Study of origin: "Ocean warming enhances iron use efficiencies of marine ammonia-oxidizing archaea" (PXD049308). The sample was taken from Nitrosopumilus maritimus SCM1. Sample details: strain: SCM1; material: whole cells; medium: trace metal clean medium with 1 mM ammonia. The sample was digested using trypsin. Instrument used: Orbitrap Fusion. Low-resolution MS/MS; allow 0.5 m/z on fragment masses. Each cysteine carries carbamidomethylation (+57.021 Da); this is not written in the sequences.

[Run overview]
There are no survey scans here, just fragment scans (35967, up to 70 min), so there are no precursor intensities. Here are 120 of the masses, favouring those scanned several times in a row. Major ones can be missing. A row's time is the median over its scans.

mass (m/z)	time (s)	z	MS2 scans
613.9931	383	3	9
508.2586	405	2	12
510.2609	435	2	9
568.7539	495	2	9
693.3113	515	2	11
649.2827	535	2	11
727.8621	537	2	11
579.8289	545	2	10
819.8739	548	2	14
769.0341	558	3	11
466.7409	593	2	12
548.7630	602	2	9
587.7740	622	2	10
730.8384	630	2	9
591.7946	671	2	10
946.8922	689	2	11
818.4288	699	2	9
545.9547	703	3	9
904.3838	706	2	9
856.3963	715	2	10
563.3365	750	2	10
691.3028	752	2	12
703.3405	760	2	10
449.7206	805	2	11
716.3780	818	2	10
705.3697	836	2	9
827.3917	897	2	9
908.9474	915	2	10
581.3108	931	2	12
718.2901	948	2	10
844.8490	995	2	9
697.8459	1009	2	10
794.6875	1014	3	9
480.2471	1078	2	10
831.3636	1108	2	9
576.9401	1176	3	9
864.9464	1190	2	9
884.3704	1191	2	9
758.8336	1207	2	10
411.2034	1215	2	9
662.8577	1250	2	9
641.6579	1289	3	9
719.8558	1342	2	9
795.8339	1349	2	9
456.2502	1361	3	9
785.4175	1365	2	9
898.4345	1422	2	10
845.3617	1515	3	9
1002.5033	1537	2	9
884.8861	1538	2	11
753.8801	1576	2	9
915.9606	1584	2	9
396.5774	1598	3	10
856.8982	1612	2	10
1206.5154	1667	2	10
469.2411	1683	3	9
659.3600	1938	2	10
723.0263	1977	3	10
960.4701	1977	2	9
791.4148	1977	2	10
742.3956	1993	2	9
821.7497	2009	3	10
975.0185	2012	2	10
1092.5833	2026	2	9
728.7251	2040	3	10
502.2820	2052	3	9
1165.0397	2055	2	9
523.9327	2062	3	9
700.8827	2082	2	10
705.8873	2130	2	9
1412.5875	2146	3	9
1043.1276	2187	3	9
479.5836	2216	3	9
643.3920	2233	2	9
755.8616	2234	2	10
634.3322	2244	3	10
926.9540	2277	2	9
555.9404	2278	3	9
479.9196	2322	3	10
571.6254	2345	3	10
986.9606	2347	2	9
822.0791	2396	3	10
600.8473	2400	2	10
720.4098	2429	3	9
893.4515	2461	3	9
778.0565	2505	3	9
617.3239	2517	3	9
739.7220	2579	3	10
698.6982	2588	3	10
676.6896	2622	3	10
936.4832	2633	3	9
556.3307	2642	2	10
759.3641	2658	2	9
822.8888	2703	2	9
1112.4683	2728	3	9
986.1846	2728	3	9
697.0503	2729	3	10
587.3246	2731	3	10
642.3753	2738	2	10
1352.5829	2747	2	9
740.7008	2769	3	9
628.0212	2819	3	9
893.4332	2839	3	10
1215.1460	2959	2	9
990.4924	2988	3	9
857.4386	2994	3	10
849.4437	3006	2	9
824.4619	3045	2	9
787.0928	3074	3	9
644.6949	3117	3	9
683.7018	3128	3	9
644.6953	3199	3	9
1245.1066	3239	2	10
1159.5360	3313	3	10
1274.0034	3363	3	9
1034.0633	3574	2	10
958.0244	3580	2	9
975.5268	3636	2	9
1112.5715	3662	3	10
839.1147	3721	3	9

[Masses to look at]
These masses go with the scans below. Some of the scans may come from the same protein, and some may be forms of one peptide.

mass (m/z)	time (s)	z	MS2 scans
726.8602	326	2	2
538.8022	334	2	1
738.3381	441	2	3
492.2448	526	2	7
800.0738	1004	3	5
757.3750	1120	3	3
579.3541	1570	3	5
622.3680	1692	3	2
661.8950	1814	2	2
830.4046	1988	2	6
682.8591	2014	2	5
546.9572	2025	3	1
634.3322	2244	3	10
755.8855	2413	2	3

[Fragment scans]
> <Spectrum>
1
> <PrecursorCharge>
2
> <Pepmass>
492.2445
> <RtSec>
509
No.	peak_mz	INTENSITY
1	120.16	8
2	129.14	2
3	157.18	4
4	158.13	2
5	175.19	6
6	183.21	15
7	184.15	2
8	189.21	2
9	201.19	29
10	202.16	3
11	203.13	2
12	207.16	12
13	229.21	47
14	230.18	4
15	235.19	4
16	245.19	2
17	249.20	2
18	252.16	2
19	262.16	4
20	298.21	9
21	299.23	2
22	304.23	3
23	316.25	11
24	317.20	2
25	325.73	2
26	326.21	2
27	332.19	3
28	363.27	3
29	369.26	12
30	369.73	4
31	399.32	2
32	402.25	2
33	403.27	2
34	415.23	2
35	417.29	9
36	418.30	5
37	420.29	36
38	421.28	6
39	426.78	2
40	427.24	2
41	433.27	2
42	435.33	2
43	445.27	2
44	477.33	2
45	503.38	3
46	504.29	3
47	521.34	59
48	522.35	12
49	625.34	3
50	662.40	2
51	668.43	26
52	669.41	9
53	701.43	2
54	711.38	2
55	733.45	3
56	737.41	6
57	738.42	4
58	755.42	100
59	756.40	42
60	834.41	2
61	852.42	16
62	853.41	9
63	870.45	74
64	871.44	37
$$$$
Fragment matches:
| m/z | ion |
|---|---|
| 755.42 | y7 |
| 870.45 | y8 |
| 521.34 | y5 |
| 229.21 | b2 |
| 756.40 | y7+i |
| 871.44 | y8+i |
| 420.29 | y4 |
| 201.19 | a2 |
| 668.43 | y6 |
| 852.42 | y8-H2O |
| 369.26 | y7-H2O(2+) |
| 522.35 | y5+i |
| 316.25 | b3 |
| 669.41 | y6+i |
| 298.21 | b3-H2O |
| 120.16 | imm. F |
| 421.28 | y4+i |
| 175.19 | y1 |
| 737.41 | y7-H2O |
| 157.18 | y1-H2O |
| 262.16 | y2 |
| 363.27 | y3 |
| 503.38 | y5-H2O |
| 403.27 | y4-NH3 |
| 245.19 | y2-NH3 |
| 445.27 | b4-H2O |
| 402.25 | y4-H2O |
Peptide call: IDSFTGTSR
Confidence: almost certain, 99%

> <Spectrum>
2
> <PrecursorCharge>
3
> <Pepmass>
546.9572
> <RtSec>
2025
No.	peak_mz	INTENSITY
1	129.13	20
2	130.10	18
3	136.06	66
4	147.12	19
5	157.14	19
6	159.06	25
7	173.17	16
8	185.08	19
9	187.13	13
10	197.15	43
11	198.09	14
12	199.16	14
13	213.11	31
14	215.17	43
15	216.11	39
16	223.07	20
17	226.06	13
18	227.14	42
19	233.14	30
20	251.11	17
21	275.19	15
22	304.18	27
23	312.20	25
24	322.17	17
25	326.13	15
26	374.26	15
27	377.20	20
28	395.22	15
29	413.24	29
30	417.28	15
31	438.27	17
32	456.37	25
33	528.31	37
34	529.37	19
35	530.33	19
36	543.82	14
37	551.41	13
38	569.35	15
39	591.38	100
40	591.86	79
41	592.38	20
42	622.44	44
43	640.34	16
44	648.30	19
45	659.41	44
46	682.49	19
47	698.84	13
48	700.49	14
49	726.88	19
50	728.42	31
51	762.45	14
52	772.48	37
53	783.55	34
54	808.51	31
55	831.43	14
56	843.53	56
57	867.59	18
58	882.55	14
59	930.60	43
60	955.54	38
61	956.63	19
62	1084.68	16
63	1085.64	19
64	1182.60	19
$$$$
Fragment matches:
| m/z | ion |
|---|---|
| 591.38 | y9(2+) |
| 136.06 | imm. Y |
| 622.44 | y5 |
| 215.17 | a2 |
| 955.54 | y7 |
| 808.51 | y6 |
| 159.06 | imm. W |
| 129.13 | y1-H2O |
| 648.30 | y10(2+) |
| 147.12 | y1 |
| 956.63 | y7+i |
| 438.27 | y3 |
| 1084.68 | y8 |
| 326.13 | b3-H2O |
| 275.19 | y2 |
| 831.43 | b7 |
| 698.84 | y11(2+) |
| 551.41 | y4 |
Peptide call: ELTNPEFWALYKK
Confidence: almost certain, 99%

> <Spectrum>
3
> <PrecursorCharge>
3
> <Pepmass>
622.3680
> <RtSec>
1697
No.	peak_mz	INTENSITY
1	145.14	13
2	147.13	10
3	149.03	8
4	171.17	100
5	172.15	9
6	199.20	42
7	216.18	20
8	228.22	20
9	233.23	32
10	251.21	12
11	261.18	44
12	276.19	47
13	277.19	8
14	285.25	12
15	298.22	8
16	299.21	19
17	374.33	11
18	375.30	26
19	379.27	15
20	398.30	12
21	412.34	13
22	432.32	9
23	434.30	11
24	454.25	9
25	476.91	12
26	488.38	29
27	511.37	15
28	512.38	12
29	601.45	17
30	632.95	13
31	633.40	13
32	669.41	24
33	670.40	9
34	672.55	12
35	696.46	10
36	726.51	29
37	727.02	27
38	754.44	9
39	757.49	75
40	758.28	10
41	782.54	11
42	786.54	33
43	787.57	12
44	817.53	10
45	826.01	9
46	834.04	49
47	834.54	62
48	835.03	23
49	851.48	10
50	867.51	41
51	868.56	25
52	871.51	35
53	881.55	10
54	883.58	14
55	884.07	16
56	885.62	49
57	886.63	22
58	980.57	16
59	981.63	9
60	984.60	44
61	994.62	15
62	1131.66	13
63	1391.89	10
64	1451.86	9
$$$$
Fragment matches:
| m/z | ion |
|---|---|
| 171.17 | a2 |
| 885.62 | y8 |
| 834.04 | y16(2+) |
| 276.19 | y2 |
| 199.20 | b2 |
| 867.51 | b9 |
| 786.54 | y7 |
| 726.51 | y14(2+) |
| 488.38 | y4 |
| 375.30 | y3 |
| 886.63 | y8+i |
| 601.45 | y5 |
| 980.57 | b10 |
| 511.37 | b5 |
| 883.58 | y17(2+) |
| 632.95 | b13(2+) |
| 787.57 | y7+i |
| 672.55 | y6 |
| 782.54 | a8 |
| 434.30 | b9(2+) |
| 696.46 | b7 |
| 1451.86 | y14 |
| 981.63 | b10+i |
Peptide call: VVSKPGQNGIVNAILVKE
Confidence: almost certain, 99%

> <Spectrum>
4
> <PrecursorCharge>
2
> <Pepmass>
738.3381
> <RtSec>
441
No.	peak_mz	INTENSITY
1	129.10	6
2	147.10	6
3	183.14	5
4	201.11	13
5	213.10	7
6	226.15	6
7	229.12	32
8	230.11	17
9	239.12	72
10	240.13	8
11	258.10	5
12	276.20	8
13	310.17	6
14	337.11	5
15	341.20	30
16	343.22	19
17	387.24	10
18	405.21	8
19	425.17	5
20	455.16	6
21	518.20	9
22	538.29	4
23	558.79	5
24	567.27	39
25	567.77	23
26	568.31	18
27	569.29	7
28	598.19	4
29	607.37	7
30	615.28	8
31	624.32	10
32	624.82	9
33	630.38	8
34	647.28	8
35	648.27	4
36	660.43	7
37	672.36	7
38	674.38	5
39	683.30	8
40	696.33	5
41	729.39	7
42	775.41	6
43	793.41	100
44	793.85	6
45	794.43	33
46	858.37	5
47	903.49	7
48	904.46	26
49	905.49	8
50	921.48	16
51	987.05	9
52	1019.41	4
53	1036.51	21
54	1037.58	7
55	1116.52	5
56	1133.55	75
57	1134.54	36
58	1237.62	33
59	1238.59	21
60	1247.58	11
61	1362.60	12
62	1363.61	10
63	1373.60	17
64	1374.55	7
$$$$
Fragment matches:
| m/z | ion |
|---|---|
| 793.41 | y6 |
| 1133.55 | y9 |
| 567.27 | y9(2+) |
| 1134.54 | y9+i |
| 229.12 | b2 |
| 904.46 | y7-NH3 |
| 1036.51 | y8 |
| 343.22 | b3 |
| 568.31 | y4 |
| 921.48 | y7 |
| 201.11 | a2 |
| 1362.60 | y11 |
| 1247.58 | y10 |
| 387.24 | y3-H2O |
| 624.32 | y10(2+) |
| 1363.61 | y11+i |
| 683.30 | b6 |
| 905.49 | y7-NH3+i |
| 276.20 | y2 |
| 615.28 | y10-H2O(2+) |
| 405.21 | y3 |
| 903.49 | y7-H2O |
| 569.29 | y4+i |
| 1037.58 | y8+i |
| 729.39 | prec-H2O(2+) |
| 129.10 | y1-H2O |
| 147.10 | y1 |
| 775.41 | y6-H2O |
| 1116.52 | y9-NH3 |
| 258.10 | y2-H2O |
| 696.33 | y5 |
| 538.29 | b5-NH3 |
| 1019.41 | y8-NH3 |
Peptide call: IDNPDQPQYEEK
Confidence: almost certain, 99%

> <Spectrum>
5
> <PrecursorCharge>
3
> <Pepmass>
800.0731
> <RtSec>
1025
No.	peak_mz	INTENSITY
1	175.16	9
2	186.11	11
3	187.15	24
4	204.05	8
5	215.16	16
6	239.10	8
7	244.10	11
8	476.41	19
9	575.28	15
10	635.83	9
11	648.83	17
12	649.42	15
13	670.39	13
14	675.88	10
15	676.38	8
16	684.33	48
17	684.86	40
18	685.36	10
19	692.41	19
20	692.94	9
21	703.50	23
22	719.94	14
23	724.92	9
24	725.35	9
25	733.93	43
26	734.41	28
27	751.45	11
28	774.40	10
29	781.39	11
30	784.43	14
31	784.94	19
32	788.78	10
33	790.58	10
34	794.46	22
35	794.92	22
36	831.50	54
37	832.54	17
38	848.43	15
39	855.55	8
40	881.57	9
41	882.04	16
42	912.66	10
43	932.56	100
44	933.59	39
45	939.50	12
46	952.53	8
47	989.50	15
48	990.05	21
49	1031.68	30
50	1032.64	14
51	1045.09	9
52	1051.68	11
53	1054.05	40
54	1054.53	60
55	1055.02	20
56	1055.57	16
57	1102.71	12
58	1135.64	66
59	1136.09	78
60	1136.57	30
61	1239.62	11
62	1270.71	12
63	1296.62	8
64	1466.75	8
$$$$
Fragment matches:
| m/z | ion |
|---|---|
| 932.56 | y9 |
| 1135.64 | y20(2+) |
| 831.50 | y8 |
| 684.33 | b11(2+) |
| 733.93 | b12(2+) |
| 1054.05 | y19(2+) |
| 933.59 | y9+i |
| 1031.68 | y10 |
| 703.50 | y6 |
| 476.41 | y4 |
| 832.54 | y8+i |
| 648.83 | b10(2+) |
| 848.43 | b15(2+) |
| 989.50 | y18(2+) |
| 784.43 | b13(2+) |
| 1032.64 | y10+i |
| 1102.71 | y11 |
| 912.66 | b16(2+) |
| 774.40 | y7 |
| 175.16 | y1 |
| 724.92 | b12-H2O(2+) |
| 1045.09 | y19-H2O(2+) |
| 881.57 | y16(2+) |
| 1296.62 | b10 |
| 1466.75 | b12 |
Peptide call: KYETDRYPNEAVTGAQVTVTR
Confidence: almost certain, 99%

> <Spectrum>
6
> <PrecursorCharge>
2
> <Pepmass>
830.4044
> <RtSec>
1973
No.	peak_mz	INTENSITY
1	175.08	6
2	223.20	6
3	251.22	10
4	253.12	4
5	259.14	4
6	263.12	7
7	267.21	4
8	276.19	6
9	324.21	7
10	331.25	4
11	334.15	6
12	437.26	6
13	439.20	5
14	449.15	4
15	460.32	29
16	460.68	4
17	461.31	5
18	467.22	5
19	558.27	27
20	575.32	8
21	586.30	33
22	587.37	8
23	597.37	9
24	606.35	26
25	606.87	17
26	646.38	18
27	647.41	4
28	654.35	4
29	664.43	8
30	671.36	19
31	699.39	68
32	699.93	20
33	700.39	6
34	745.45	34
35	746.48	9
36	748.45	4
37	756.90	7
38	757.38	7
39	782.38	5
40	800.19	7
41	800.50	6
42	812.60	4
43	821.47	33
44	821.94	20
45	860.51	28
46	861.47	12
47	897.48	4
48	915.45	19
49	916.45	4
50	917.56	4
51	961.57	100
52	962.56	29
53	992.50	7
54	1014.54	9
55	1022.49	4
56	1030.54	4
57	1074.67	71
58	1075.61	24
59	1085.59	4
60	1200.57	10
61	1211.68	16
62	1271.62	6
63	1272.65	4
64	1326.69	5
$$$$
Fragment matches:
| m/z | ion |
|---|---|
| 961.57 | y9 |
| 1074.67 | y10 |
| 699.39 | b6 |
| 745.45 | y7 |
| 586.30 | b5 |
| 821.47 | prec-H2O(2+) |
| 962.56 | y9+i |
| 460.32 | y4 |
| 860.51 | y8 |
| 558.27 | a5 |
| 606.35 | y11(2+) |
| 1075.61 | y10+i |
| 915.45 | b8 |
| 671.36 | a6 |
| 646.38 | y6 |
| 1211.68 | y11 |
| 861.47 | y8+i |
| 1200.57 | b11 |
| 1014.54 | b9 |
| 597.37 | y11-H2O(2+) |
| 746.48 | y7+i |
| 575.32 | y5 |
| 587.37 | b5+i |
| 756.90 | y14(2+) |
| 263.12 | b2 |
| 175.08 | y1 |
| 276.19 | y2 |
| 334.15 | b3 |
| 1271.62 | b12 |
| 800.50 | b7 |
| 1326.69 | y12 |
| 782.38 | b7-H2O |
| 916.45 | b8+i |
| 259.14 | y2-NH3 |
| 449.15 | b4 |
| 897.48 | b8-H2O |
| 647.41 | y6+i |
| 1085.59 | b10 |
| 1272.65 | b12+i |
Peptide call: FDADHLTDVADAITR
Confidence: almost certain, 99%

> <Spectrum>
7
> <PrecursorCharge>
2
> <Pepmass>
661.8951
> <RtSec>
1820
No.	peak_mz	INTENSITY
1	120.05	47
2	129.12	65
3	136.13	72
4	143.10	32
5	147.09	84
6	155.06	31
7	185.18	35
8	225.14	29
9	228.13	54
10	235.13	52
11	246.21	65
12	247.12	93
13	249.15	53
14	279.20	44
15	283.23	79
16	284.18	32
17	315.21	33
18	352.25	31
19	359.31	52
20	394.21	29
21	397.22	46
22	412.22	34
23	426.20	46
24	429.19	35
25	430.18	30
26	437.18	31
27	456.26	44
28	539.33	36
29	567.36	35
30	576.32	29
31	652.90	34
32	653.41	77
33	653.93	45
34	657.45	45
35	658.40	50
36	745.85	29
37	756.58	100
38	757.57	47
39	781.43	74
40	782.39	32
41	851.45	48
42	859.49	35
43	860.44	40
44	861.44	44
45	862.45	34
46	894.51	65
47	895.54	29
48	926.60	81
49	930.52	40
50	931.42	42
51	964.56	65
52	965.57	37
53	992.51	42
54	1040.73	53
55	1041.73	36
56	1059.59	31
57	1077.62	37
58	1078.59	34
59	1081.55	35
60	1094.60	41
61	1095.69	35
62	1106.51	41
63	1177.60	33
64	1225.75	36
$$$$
Fragment matches:
| m/z | ion |
|---|---|
| 756.58 | y7 |
| 147.09 | y1 |
| 926.60 | y9 |
| 283.23 | b3 |
| 246.21 | y2 |
| 964.56 | b10 |
| 129.12 | y1-H2O |
| 1040.73 | y10 |
| 359.31 | y3 |
| 851.45 | b9 |
| 757.57 | y7+i |
| 397.22 | b4 |
| 657.45 | y6 |
| 965.57 | b10+i |
| 1077.62 | b11 |
| 1041.73 | y10+i |
| 1225.75 | y12 |
| 567.36 | b6 |
| 652.90 | prec-H2O(2+) |
| 1059.59 | b11-H2O |
| 437.18 | b5-NH3 |
| 155.06 | b2 |
Peptide call: PGQNGIVNAILVK
Confidence: almost certain, 99%

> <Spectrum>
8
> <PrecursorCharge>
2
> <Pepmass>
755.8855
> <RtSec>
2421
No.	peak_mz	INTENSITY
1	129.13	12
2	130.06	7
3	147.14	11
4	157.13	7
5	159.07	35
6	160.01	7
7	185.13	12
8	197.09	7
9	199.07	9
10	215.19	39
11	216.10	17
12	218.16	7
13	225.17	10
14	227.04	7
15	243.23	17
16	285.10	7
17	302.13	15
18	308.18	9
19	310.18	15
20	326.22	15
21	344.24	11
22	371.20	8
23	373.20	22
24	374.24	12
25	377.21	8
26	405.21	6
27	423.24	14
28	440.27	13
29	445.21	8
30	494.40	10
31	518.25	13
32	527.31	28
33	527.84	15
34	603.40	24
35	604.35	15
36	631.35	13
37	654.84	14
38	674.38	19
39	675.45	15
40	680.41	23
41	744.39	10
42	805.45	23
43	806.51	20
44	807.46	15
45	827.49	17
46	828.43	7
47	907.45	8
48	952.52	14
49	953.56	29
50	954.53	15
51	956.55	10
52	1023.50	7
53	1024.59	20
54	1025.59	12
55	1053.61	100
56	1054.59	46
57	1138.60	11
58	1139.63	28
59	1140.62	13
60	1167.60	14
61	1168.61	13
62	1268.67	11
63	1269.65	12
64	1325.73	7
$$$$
Relative to scan 2, this peptide measures about 128.09 Da lighter. Recurring here: scan 2's y1. Shifted by that mass: scan 2's y3 to 310.18 (y2 here), y4 to 423.24 (y3 here), y5 to 494.40 (y4 here), y6 to 680.41 (y5 here), y7 to 827.49 (y6 here).
Fragment matches:
| m/z | ion |
|---|---|
| 1053.61 | y8 |
| 1054.59 | y8+i |
| 215.19 | a2 |
| 159.07 | imm. W |
| 527.31 | a5 or y8(2+) |
| 680.41 | y5 |
| 243.23 | b2 |
| 827.49 | y6 |
| 326.22 | b3-H2O |
| 310.18 | y2 |
| 1167.60 | y9 |
| 423.24 | y3 |
| 440.27 | b4-H2O |
| 1168.61 | y9+i |
| 129.13 | y1-H2O |
| 147.14 | y1 |
| 1268.67 | y10 |
| 344.24 | b3 |
| 225.17 | b2-H2O |
| 494.40 | y4 |
| 956.55 | y7 |
| 828.43 | y6+i |
| 405.21 | y3-H2O |
Peptide call: ELTNPEFWALYK
Confidence: almost certain, 99%

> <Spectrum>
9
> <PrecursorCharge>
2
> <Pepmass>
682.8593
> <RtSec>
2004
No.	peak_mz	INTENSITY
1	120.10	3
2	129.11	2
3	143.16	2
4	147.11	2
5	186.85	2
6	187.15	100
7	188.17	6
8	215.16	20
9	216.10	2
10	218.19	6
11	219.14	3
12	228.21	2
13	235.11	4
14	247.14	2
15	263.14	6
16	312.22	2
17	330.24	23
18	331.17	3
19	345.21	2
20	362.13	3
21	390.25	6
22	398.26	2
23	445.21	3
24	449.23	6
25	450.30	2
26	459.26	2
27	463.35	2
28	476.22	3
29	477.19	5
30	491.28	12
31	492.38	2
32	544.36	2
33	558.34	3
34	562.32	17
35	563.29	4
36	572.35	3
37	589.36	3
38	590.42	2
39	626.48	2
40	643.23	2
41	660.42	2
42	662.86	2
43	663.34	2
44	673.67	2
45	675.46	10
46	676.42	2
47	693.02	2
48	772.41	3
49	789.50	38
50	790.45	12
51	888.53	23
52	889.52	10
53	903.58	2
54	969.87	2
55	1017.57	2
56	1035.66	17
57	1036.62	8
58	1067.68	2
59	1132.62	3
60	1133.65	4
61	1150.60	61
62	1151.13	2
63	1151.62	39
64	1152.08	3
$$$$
Fragment matches:
| m/z | ion |
|---|---|
| 187.15 | a2 |
| 1150.60 | y11 |
| 789.50 | y8 |
| 330.24 | b3 |
| 888.53 | y9 |
| 215.16 | b2 |
| 562.32 | y6 |
| 1035.66 | y10 |
| 491.28 | y5 |
| 790.45 | y8+i |
| 889.52 | y9+i |
| 675.46 | y7 |
| 1036.62 | y10+i |
| 390.25 | y4 |
| 218.19 | y2 |
| 449.23 | a4 |
| 477.19 | b4 |
| 1133.65 | y11-NH3 |
| 563.29 | y6+i |
| 558.34 | b5-H2O |
| 120.10 | imm. F |
| 772.41 | y8-NH3 |
| 1132.62 | y11-H2O |
| 129.11 | y1-H2O |
| 459.26 | b4-H2O |
| 544.36 | y6-H2O |
| 676.42 | y7+i |
| 147.11 | y1 |
| 492.38 | y5+i |
| 312.22 | b3-H2O |
| 1017.57 | y10-H2O |
Peptide call: TIDFVNLATGDAK
Confidence: almost certain, 99%

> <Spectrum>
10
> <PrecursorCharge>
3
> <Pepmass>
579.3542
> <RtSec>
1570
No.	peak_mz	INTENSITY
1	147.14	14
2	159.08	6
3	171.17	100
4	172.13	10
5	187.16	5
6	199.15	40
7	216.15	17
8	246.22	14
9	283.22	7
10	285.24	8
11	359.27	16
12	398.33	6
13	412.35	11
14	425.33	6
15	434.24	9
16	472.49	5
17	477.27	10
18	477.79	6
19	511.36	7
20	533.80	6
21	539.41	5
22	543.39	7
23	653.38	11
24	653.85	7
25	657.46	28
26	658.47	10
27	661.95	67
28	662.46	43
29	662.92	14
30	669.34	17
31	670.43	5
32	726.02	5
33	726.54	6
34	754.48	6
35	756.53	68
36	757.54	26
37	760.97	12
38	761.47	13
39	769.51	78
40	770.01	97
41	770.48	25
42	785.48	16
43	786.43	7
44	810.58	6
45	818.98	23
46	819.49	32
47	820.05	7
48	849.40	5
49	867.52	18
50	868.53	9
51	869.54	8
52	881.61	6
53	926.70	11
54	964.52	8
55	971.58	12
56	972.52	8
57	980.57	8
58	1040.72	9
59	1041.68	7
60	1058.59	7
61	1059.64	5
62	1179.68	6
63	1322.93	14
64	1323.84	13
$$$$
Compared with scan 3, the neutral mass is about 129.04 Da lighter. The peaks in common include scan 3's b2, b5, b9, b9(2+) and b10. Shifted by that mass: that scan's y2 to 147.14 (y1 here), y3 to 246.22 (y2 here), y4 to 359.27 (y3 here), y5 to 472.49 (y4 here), y6 to 543.39 (y5 here).
Fragment matches:
| m/z | ion |
|---|---|
| 171.17 | a2 |
| 769.51 | y15(2+) |
| 756.53 | y7 |
| 661.95 | y13(2+) |
| 199.15 | b2 |
| 819.49 | y16(2+) |
| 657.46 | y6 |
| 757.54 | y7+i |
| 867.52 | b9 |
| 359.27 | y3 |
| 1322.93 | y13 |
| 246.22 | y2 |
| 147.14 | y1 |
| 1323.84 | y13+i |
| 926.70 | y9 |
| 658.47 | y6+i |
| 868.53 | b9+i |
| 434.24 | b9(2+) |
| 1040.72 | y10 |
| 980.57 | b10 |
| 511.36 | b5 |
| 543.39 | y5 |
| 1041.68 | y10+i |
| 425.33 | b9-H2O(2+) |
| 849.40 | b9-H2O |
| 726.02 | y14(2+) |
| 472.49 | y4 |
Peptide call: VVSKPGQNGIVNAILVK
Confidence: almost certain, 99%

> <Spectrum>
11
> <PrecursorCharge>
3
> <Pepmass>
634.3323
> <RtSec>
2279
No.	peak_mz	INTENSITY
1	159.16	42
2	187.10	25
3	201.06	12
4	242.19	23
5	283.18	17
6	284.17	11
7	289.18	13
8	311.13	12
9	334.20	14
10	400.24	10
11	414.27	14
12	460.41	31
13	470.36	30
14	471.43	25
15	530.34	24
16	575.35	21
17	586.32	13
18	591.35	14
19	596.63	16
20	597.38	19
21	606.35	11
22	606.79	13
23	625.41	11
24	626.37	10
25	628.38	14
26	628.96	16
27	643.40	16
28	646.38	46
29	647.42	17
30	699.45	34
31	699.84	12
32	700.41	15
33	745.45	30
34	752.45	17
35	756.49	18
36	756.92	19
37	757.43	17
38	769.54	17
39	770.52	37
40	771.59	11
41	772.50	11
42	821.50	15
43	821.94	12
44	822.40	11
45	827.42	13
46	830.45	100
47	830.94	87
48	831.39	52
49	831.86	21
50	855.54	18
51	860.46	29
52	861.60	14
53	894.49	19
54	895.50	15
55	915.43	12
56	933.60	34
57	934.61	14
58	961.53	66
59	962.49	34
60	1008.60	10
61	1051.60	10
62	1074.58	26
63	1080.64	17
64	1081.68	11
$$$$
Compared with scan 6, this peptide measures about 241.18 Da heavier. The peaks in common include that scan's y4, y6, y7, y8, y9, y10 and y11(2+). Moved by the same mass: scan 6's b5 to 827.42 (b7 here).
Fragment matches:
| m/z | ion |
|---|---|
| 830.45 | y15(2+) |
| 961.53 | y9 |
| 646.38 | y6 |
| 699.45 | y13(2+) |
| 962.49 | y9+i |
| 460.41 | y4 |
| 745.45 | y7 |
| 860.46 | y8 |
| 1074.58 | y10 |
| 242.19 | b2 |
| 575.35 | y5 or b5 |
| 894.49 | y16(2+) |
| 756.92 | y14(2+) or b14(2+) |
| 647.42 | y6+i |
| 414.27 | b7(2+) |
| 861.60 | y8+i |
| 827.42 | b7 |
| 606.35 | y11(2+) |
Peptide call: IKFDADHLTDVADAITR
Confidence: almost certain, 99%

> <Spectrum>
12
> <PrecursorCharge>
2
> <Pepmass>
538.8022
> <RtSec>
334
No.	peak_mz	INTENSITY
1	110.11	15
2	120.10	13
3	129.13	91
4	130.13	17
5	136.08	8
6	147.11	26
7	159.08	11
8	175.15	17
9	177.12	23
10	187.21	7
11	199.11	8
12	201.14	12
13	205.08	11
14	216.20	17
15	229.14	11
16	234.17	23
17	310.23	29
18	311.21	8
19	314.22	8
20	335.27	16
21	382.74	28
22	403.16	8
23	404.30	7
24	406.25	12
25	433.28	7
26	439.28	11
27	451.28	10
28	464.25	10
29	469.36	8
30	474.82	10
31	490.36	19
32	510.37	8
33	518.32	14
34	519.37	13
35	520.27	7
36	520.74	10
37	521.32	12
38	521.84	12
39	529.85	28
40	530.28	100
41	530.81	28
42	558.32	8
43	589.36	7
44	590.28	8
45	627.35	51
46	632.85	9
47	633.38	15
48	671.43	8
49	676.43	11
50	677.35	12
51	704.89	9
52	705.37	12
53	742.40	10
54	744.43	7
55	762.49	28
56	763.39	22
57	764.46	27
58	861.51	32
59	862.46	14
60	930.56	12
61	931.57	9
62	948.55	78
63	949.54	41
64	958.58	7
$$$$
Fragment matches:
| m/z | ion |
|---|---|
| 129.13 | y1-H2O |
| 948.55 | y9 |
| 949.54 | y9+i |
| 861.51 | y8 |
| 762.49 | y7 |
| 529.85 | prec-H2O(2+) |
| 147.11 | y1 |
| 234.17 | y2 |
| 216.20 | b2 |
| 335.27 | y3 |
| 633.38 | y6 |
| 862.46 | y8+i |
| 519.37 | y5 |
| 930.56 | b9 |
| 406.25 | y4 |
| 474.82 | y9(2+) |
| 742.40 | b7 |
| 931.57 | b9+i |
| 558.32 | b5 |
| 199.11 | b2-NH3 |
| 671.43 | b6 |
| 744.43 | y7-H2O |
Peptide call: KSVENLATSK
Confidence: almost certain, 99%

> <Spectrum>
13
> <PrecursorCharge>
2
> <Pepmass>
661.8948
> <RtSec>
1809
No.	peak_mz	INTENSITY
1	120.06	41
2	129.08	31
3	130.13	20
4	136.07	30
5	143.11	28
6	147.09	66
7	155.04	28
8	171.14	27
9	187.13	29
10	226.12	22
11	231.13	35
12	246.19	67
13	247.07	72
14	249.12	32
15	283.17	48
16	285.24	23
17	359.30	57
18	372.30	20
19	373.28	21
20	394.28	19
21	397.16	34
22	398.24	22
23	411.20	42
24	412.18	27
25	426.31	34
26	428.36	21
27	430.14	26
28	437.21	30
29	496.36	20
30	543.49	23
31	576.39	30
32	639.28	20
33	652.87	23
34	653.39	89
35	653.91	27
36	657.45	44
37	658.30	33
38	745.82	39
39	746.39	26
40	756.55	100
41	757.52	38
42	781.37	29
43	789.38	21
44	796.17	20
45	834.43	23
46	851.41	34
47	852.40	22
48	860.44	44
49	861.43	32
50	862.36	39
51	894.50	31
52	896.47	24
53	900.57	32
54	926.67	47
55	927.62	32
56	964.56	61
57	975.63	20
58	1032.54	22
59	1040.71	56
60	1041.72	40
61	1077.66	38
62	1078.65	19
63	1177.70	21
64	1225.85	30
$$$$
The same precursor as scan 7 and at about the same time. Shared peaks include scan 7's y1, y2, y3, y6, y7, y9, y10 and y12.
Fragment matches:
| m/z | ion |
|---|---|
| 756.55 | y7 |
| 246.19 | y2 |
| 147.09 | y1 |
| 964.56 | b10 |
| 359.30 | y3 |
| 1040.71 | y10 |
| 283.17 | b3 |
| 926.67 | y9 |
| 657.45 | y6 |
| 1041.72 | y10+i |
| 757.52 | y7+i |
| 1077.66 | b11 |
| 397.16 | b4 |
| 851.41 | b9 |
| 927.62 | y9+i |
| 129.08 | y1-H2O |
| 437.21 | b5-NH3 |
| 1225.85 | y12 |
| 155.04 | b2 |
| 834.43 | b9-NH3 |
| 543.49 | y5 |
| 652.87 | prec-H2O(2+) |
| 852.40 | b9+i |
| 1078.65 | b11+i |
Peptide call: PGQNGIVNAILVK
Confidence: almost certain, 99%

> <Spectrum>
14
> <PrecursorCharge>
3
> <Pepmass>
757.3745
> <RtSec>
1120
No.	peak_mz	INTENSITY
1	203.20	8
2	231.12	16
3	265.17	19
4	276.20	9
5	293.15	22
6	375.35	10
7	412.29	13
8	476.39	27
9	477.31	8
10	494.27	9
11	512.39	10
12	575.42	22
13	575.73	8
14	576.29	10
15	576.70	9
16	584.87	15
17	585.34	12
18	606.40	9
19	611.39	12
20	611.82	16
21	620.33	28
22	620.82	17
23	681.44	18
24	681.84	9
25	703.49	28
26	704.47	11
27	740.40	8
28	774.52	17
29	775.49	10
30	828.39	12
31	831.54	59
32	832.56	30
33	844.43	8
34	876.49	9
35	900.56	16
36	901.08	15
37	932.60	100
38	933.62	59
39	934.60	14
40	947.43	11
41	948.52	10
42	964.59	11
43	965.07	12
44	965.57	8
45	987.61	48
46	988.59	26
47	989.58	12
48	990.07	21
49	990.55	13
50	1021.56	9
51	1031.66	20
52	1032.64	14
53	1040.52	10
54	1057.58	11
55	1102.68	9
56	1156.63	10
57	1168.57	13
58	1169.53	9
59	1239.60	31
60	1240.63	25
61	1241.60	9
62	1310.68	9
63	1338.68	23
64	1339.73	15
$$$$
Compared with scan 5, the neutral mass is about 128.10 Da lighter. The peaks in common include that scan's y4, y6, y7, y8, y9, y10 and y11. Shifted by that mass, divided by the ion's charge: scan 5's b10 to 1168.57 (b9 here), b10(2+) to 584.87 (b9(2+) here), b11(2+) to 620.33 (b10(2+) here), b12 to 1338.68 (b11 here).
Fragment matches:
| m/z | ion |
|---|---|
| 932.60 | y9 |
| 933.62 | y9+i |
| 831.54 | y8 |
| 1239.60 | b10 |
| 832.56 | y8+i |
| 620.33 | b10(2+) |
| 703.49 | y6 |
| 476.39 | y4 |
| 1240.63 | b10+i |
| 1338.68 | b11 |
| 293.15 | b2 |
| 575.42 | y5 |
| 1031.66 | y10 |
| 265.17 | a2 |
| 774.52 | y7 |
| 584.87 | b9(2+) |
| 1339.73 | b11+i |
| 1032.64 | y10+i |
| 1168.57 | b9 |
| 828.39 | b6 |
| 611.39 | b10-H2O(2+) |
| 704.47 | y6+i |
| 775.49 | y7+i |
| 375.35 | y3 |
| 276.20 | y2 |
| 1021.56 | b8-H2O |
| 1169.53 | b9+i |
| 1102.68 | y11 |
| 477.31 | y4+i |
Peptide call: YETDRYPNEAVTGAQVTVTR
Confidence: almost certain, 99%

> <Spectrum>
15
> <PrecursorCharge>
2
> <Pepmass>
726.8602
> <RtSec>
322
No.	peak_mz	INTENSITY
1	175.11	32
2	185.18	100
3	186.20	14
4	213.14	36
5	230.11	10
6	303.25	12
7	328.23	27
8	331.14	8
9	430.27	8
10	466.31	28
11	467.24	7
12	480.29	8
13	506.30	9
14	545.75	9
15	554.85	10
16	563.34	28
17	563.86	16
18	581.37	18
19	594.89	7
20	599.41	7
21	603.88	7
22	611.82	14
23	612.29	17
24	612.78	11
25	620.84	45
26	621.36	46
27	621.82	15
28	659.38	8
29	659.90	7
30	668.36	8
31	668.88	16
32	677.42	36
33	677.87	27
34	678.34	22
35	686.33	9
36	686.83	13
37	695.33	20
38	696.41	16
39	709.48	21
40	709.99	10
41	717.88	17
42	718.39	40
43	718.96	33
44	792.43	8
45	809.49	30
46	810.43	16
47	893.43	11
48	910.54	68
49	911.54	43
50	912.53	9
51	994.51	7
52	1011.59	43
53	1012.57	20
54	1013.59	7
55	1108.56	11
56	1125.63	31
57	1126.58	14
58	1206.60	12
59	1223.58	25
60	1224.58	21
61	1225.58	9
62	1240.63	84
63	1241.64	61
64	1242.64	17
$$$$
Fragment matches:
| m/z | ion |
|---|---|
| 185.18 | a2 |
| 1240.63 | y10 |
| 910.54 | y7 |
| 1241.64 | y10+i |
| 620.84 | y10(2+) |
| 1011.59 | y8 |
| 911.54 | y7+i |
| 677.42 | y11(2+) or y5-H2O |
| 213.14 | b2 |
| 175.11 | y1 |
| 1125.63 | y9 |
| 809.49 | y6 |
| 466.31 | y3 |
| 563.34 | y4-H2O or y9(2+) |
| 328.23 | b3 |
| 1223.58 | y10-NH3 |
| 1224.58 | y10-NH3+i |
| 695.33 | y5 |
| 1012.57 | y8+i |
| 581.37 | y4 |
| 717.88 | prec-H2O(2+) |
| 810.43 | y6+i |
| 1126.58 | y9+i |
| 303.25 | y2 |
| 1108.56 | y9-NH3 |
| 893.43 | y7-NH3 |
| 506.30 | y8(2+) |
| 792.43 | y6-NH3 |
| 668.36 | y11-H2O(2+) |
| 467.24 | y3+i |
| 994.51 | y8-NH3 |
Peptide call: VLDNTTNNDYKR
Confidence: almost certain, 99%

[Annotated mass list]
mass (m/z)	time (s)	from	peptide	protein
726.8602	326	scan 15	VLDNTTNNDYKR	rps8e
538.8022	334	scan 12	KSVENLATSK	rps8e
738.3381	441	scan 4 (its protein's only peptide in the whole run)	IDNPDQPQYEEK	Uncharacterized protein (A9A4F2) (rests on one peptide)
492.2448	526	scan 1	IDSFTGTSR	rpl19e
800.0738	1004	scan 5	KYETDRYPNEAVTGAQVTVTR	rps8e
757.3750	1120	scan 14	YETDRYPNEAVTGAQVTVTR	rps8e
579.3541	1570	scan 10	VVSKPGQNGIVNAILVK	rps8e
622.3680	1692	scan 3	VVSKPGQNGIVNAILVKE	rps8e
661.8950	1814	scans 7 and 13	PGQNGIVNAILVK	rps8e
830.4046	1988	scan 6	FDADHLTDVADAITR	rpl19e
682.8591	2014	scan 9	TIDFVNLATGDAK	rps8e
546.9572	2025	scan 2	ELTNPEFWALYKK	rpl19e
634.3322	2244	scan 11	IKFDADHLTDVADAITR	rpl19e
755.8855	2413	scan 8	ELTNPEFWALYK	rpl19e

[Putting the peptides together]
- Scans 1, 2, 6, 8 and 11: 5 peptides of Large ribosomal subunit protein eL19 (rpl19e, A9A587). These scans cover residues 23-39, 53-61 and 114-126 of its 151 residues.
- Scans 3, 5, 7, 9, 10, 12, 13, 14 and 15: 8 peptides of Small ribosomal subunit protein eS8 (rps8e, A9A203). These scans cover residues 3-12, 26-46, 59-71, 80-91 and 110-127 of its 127 residues.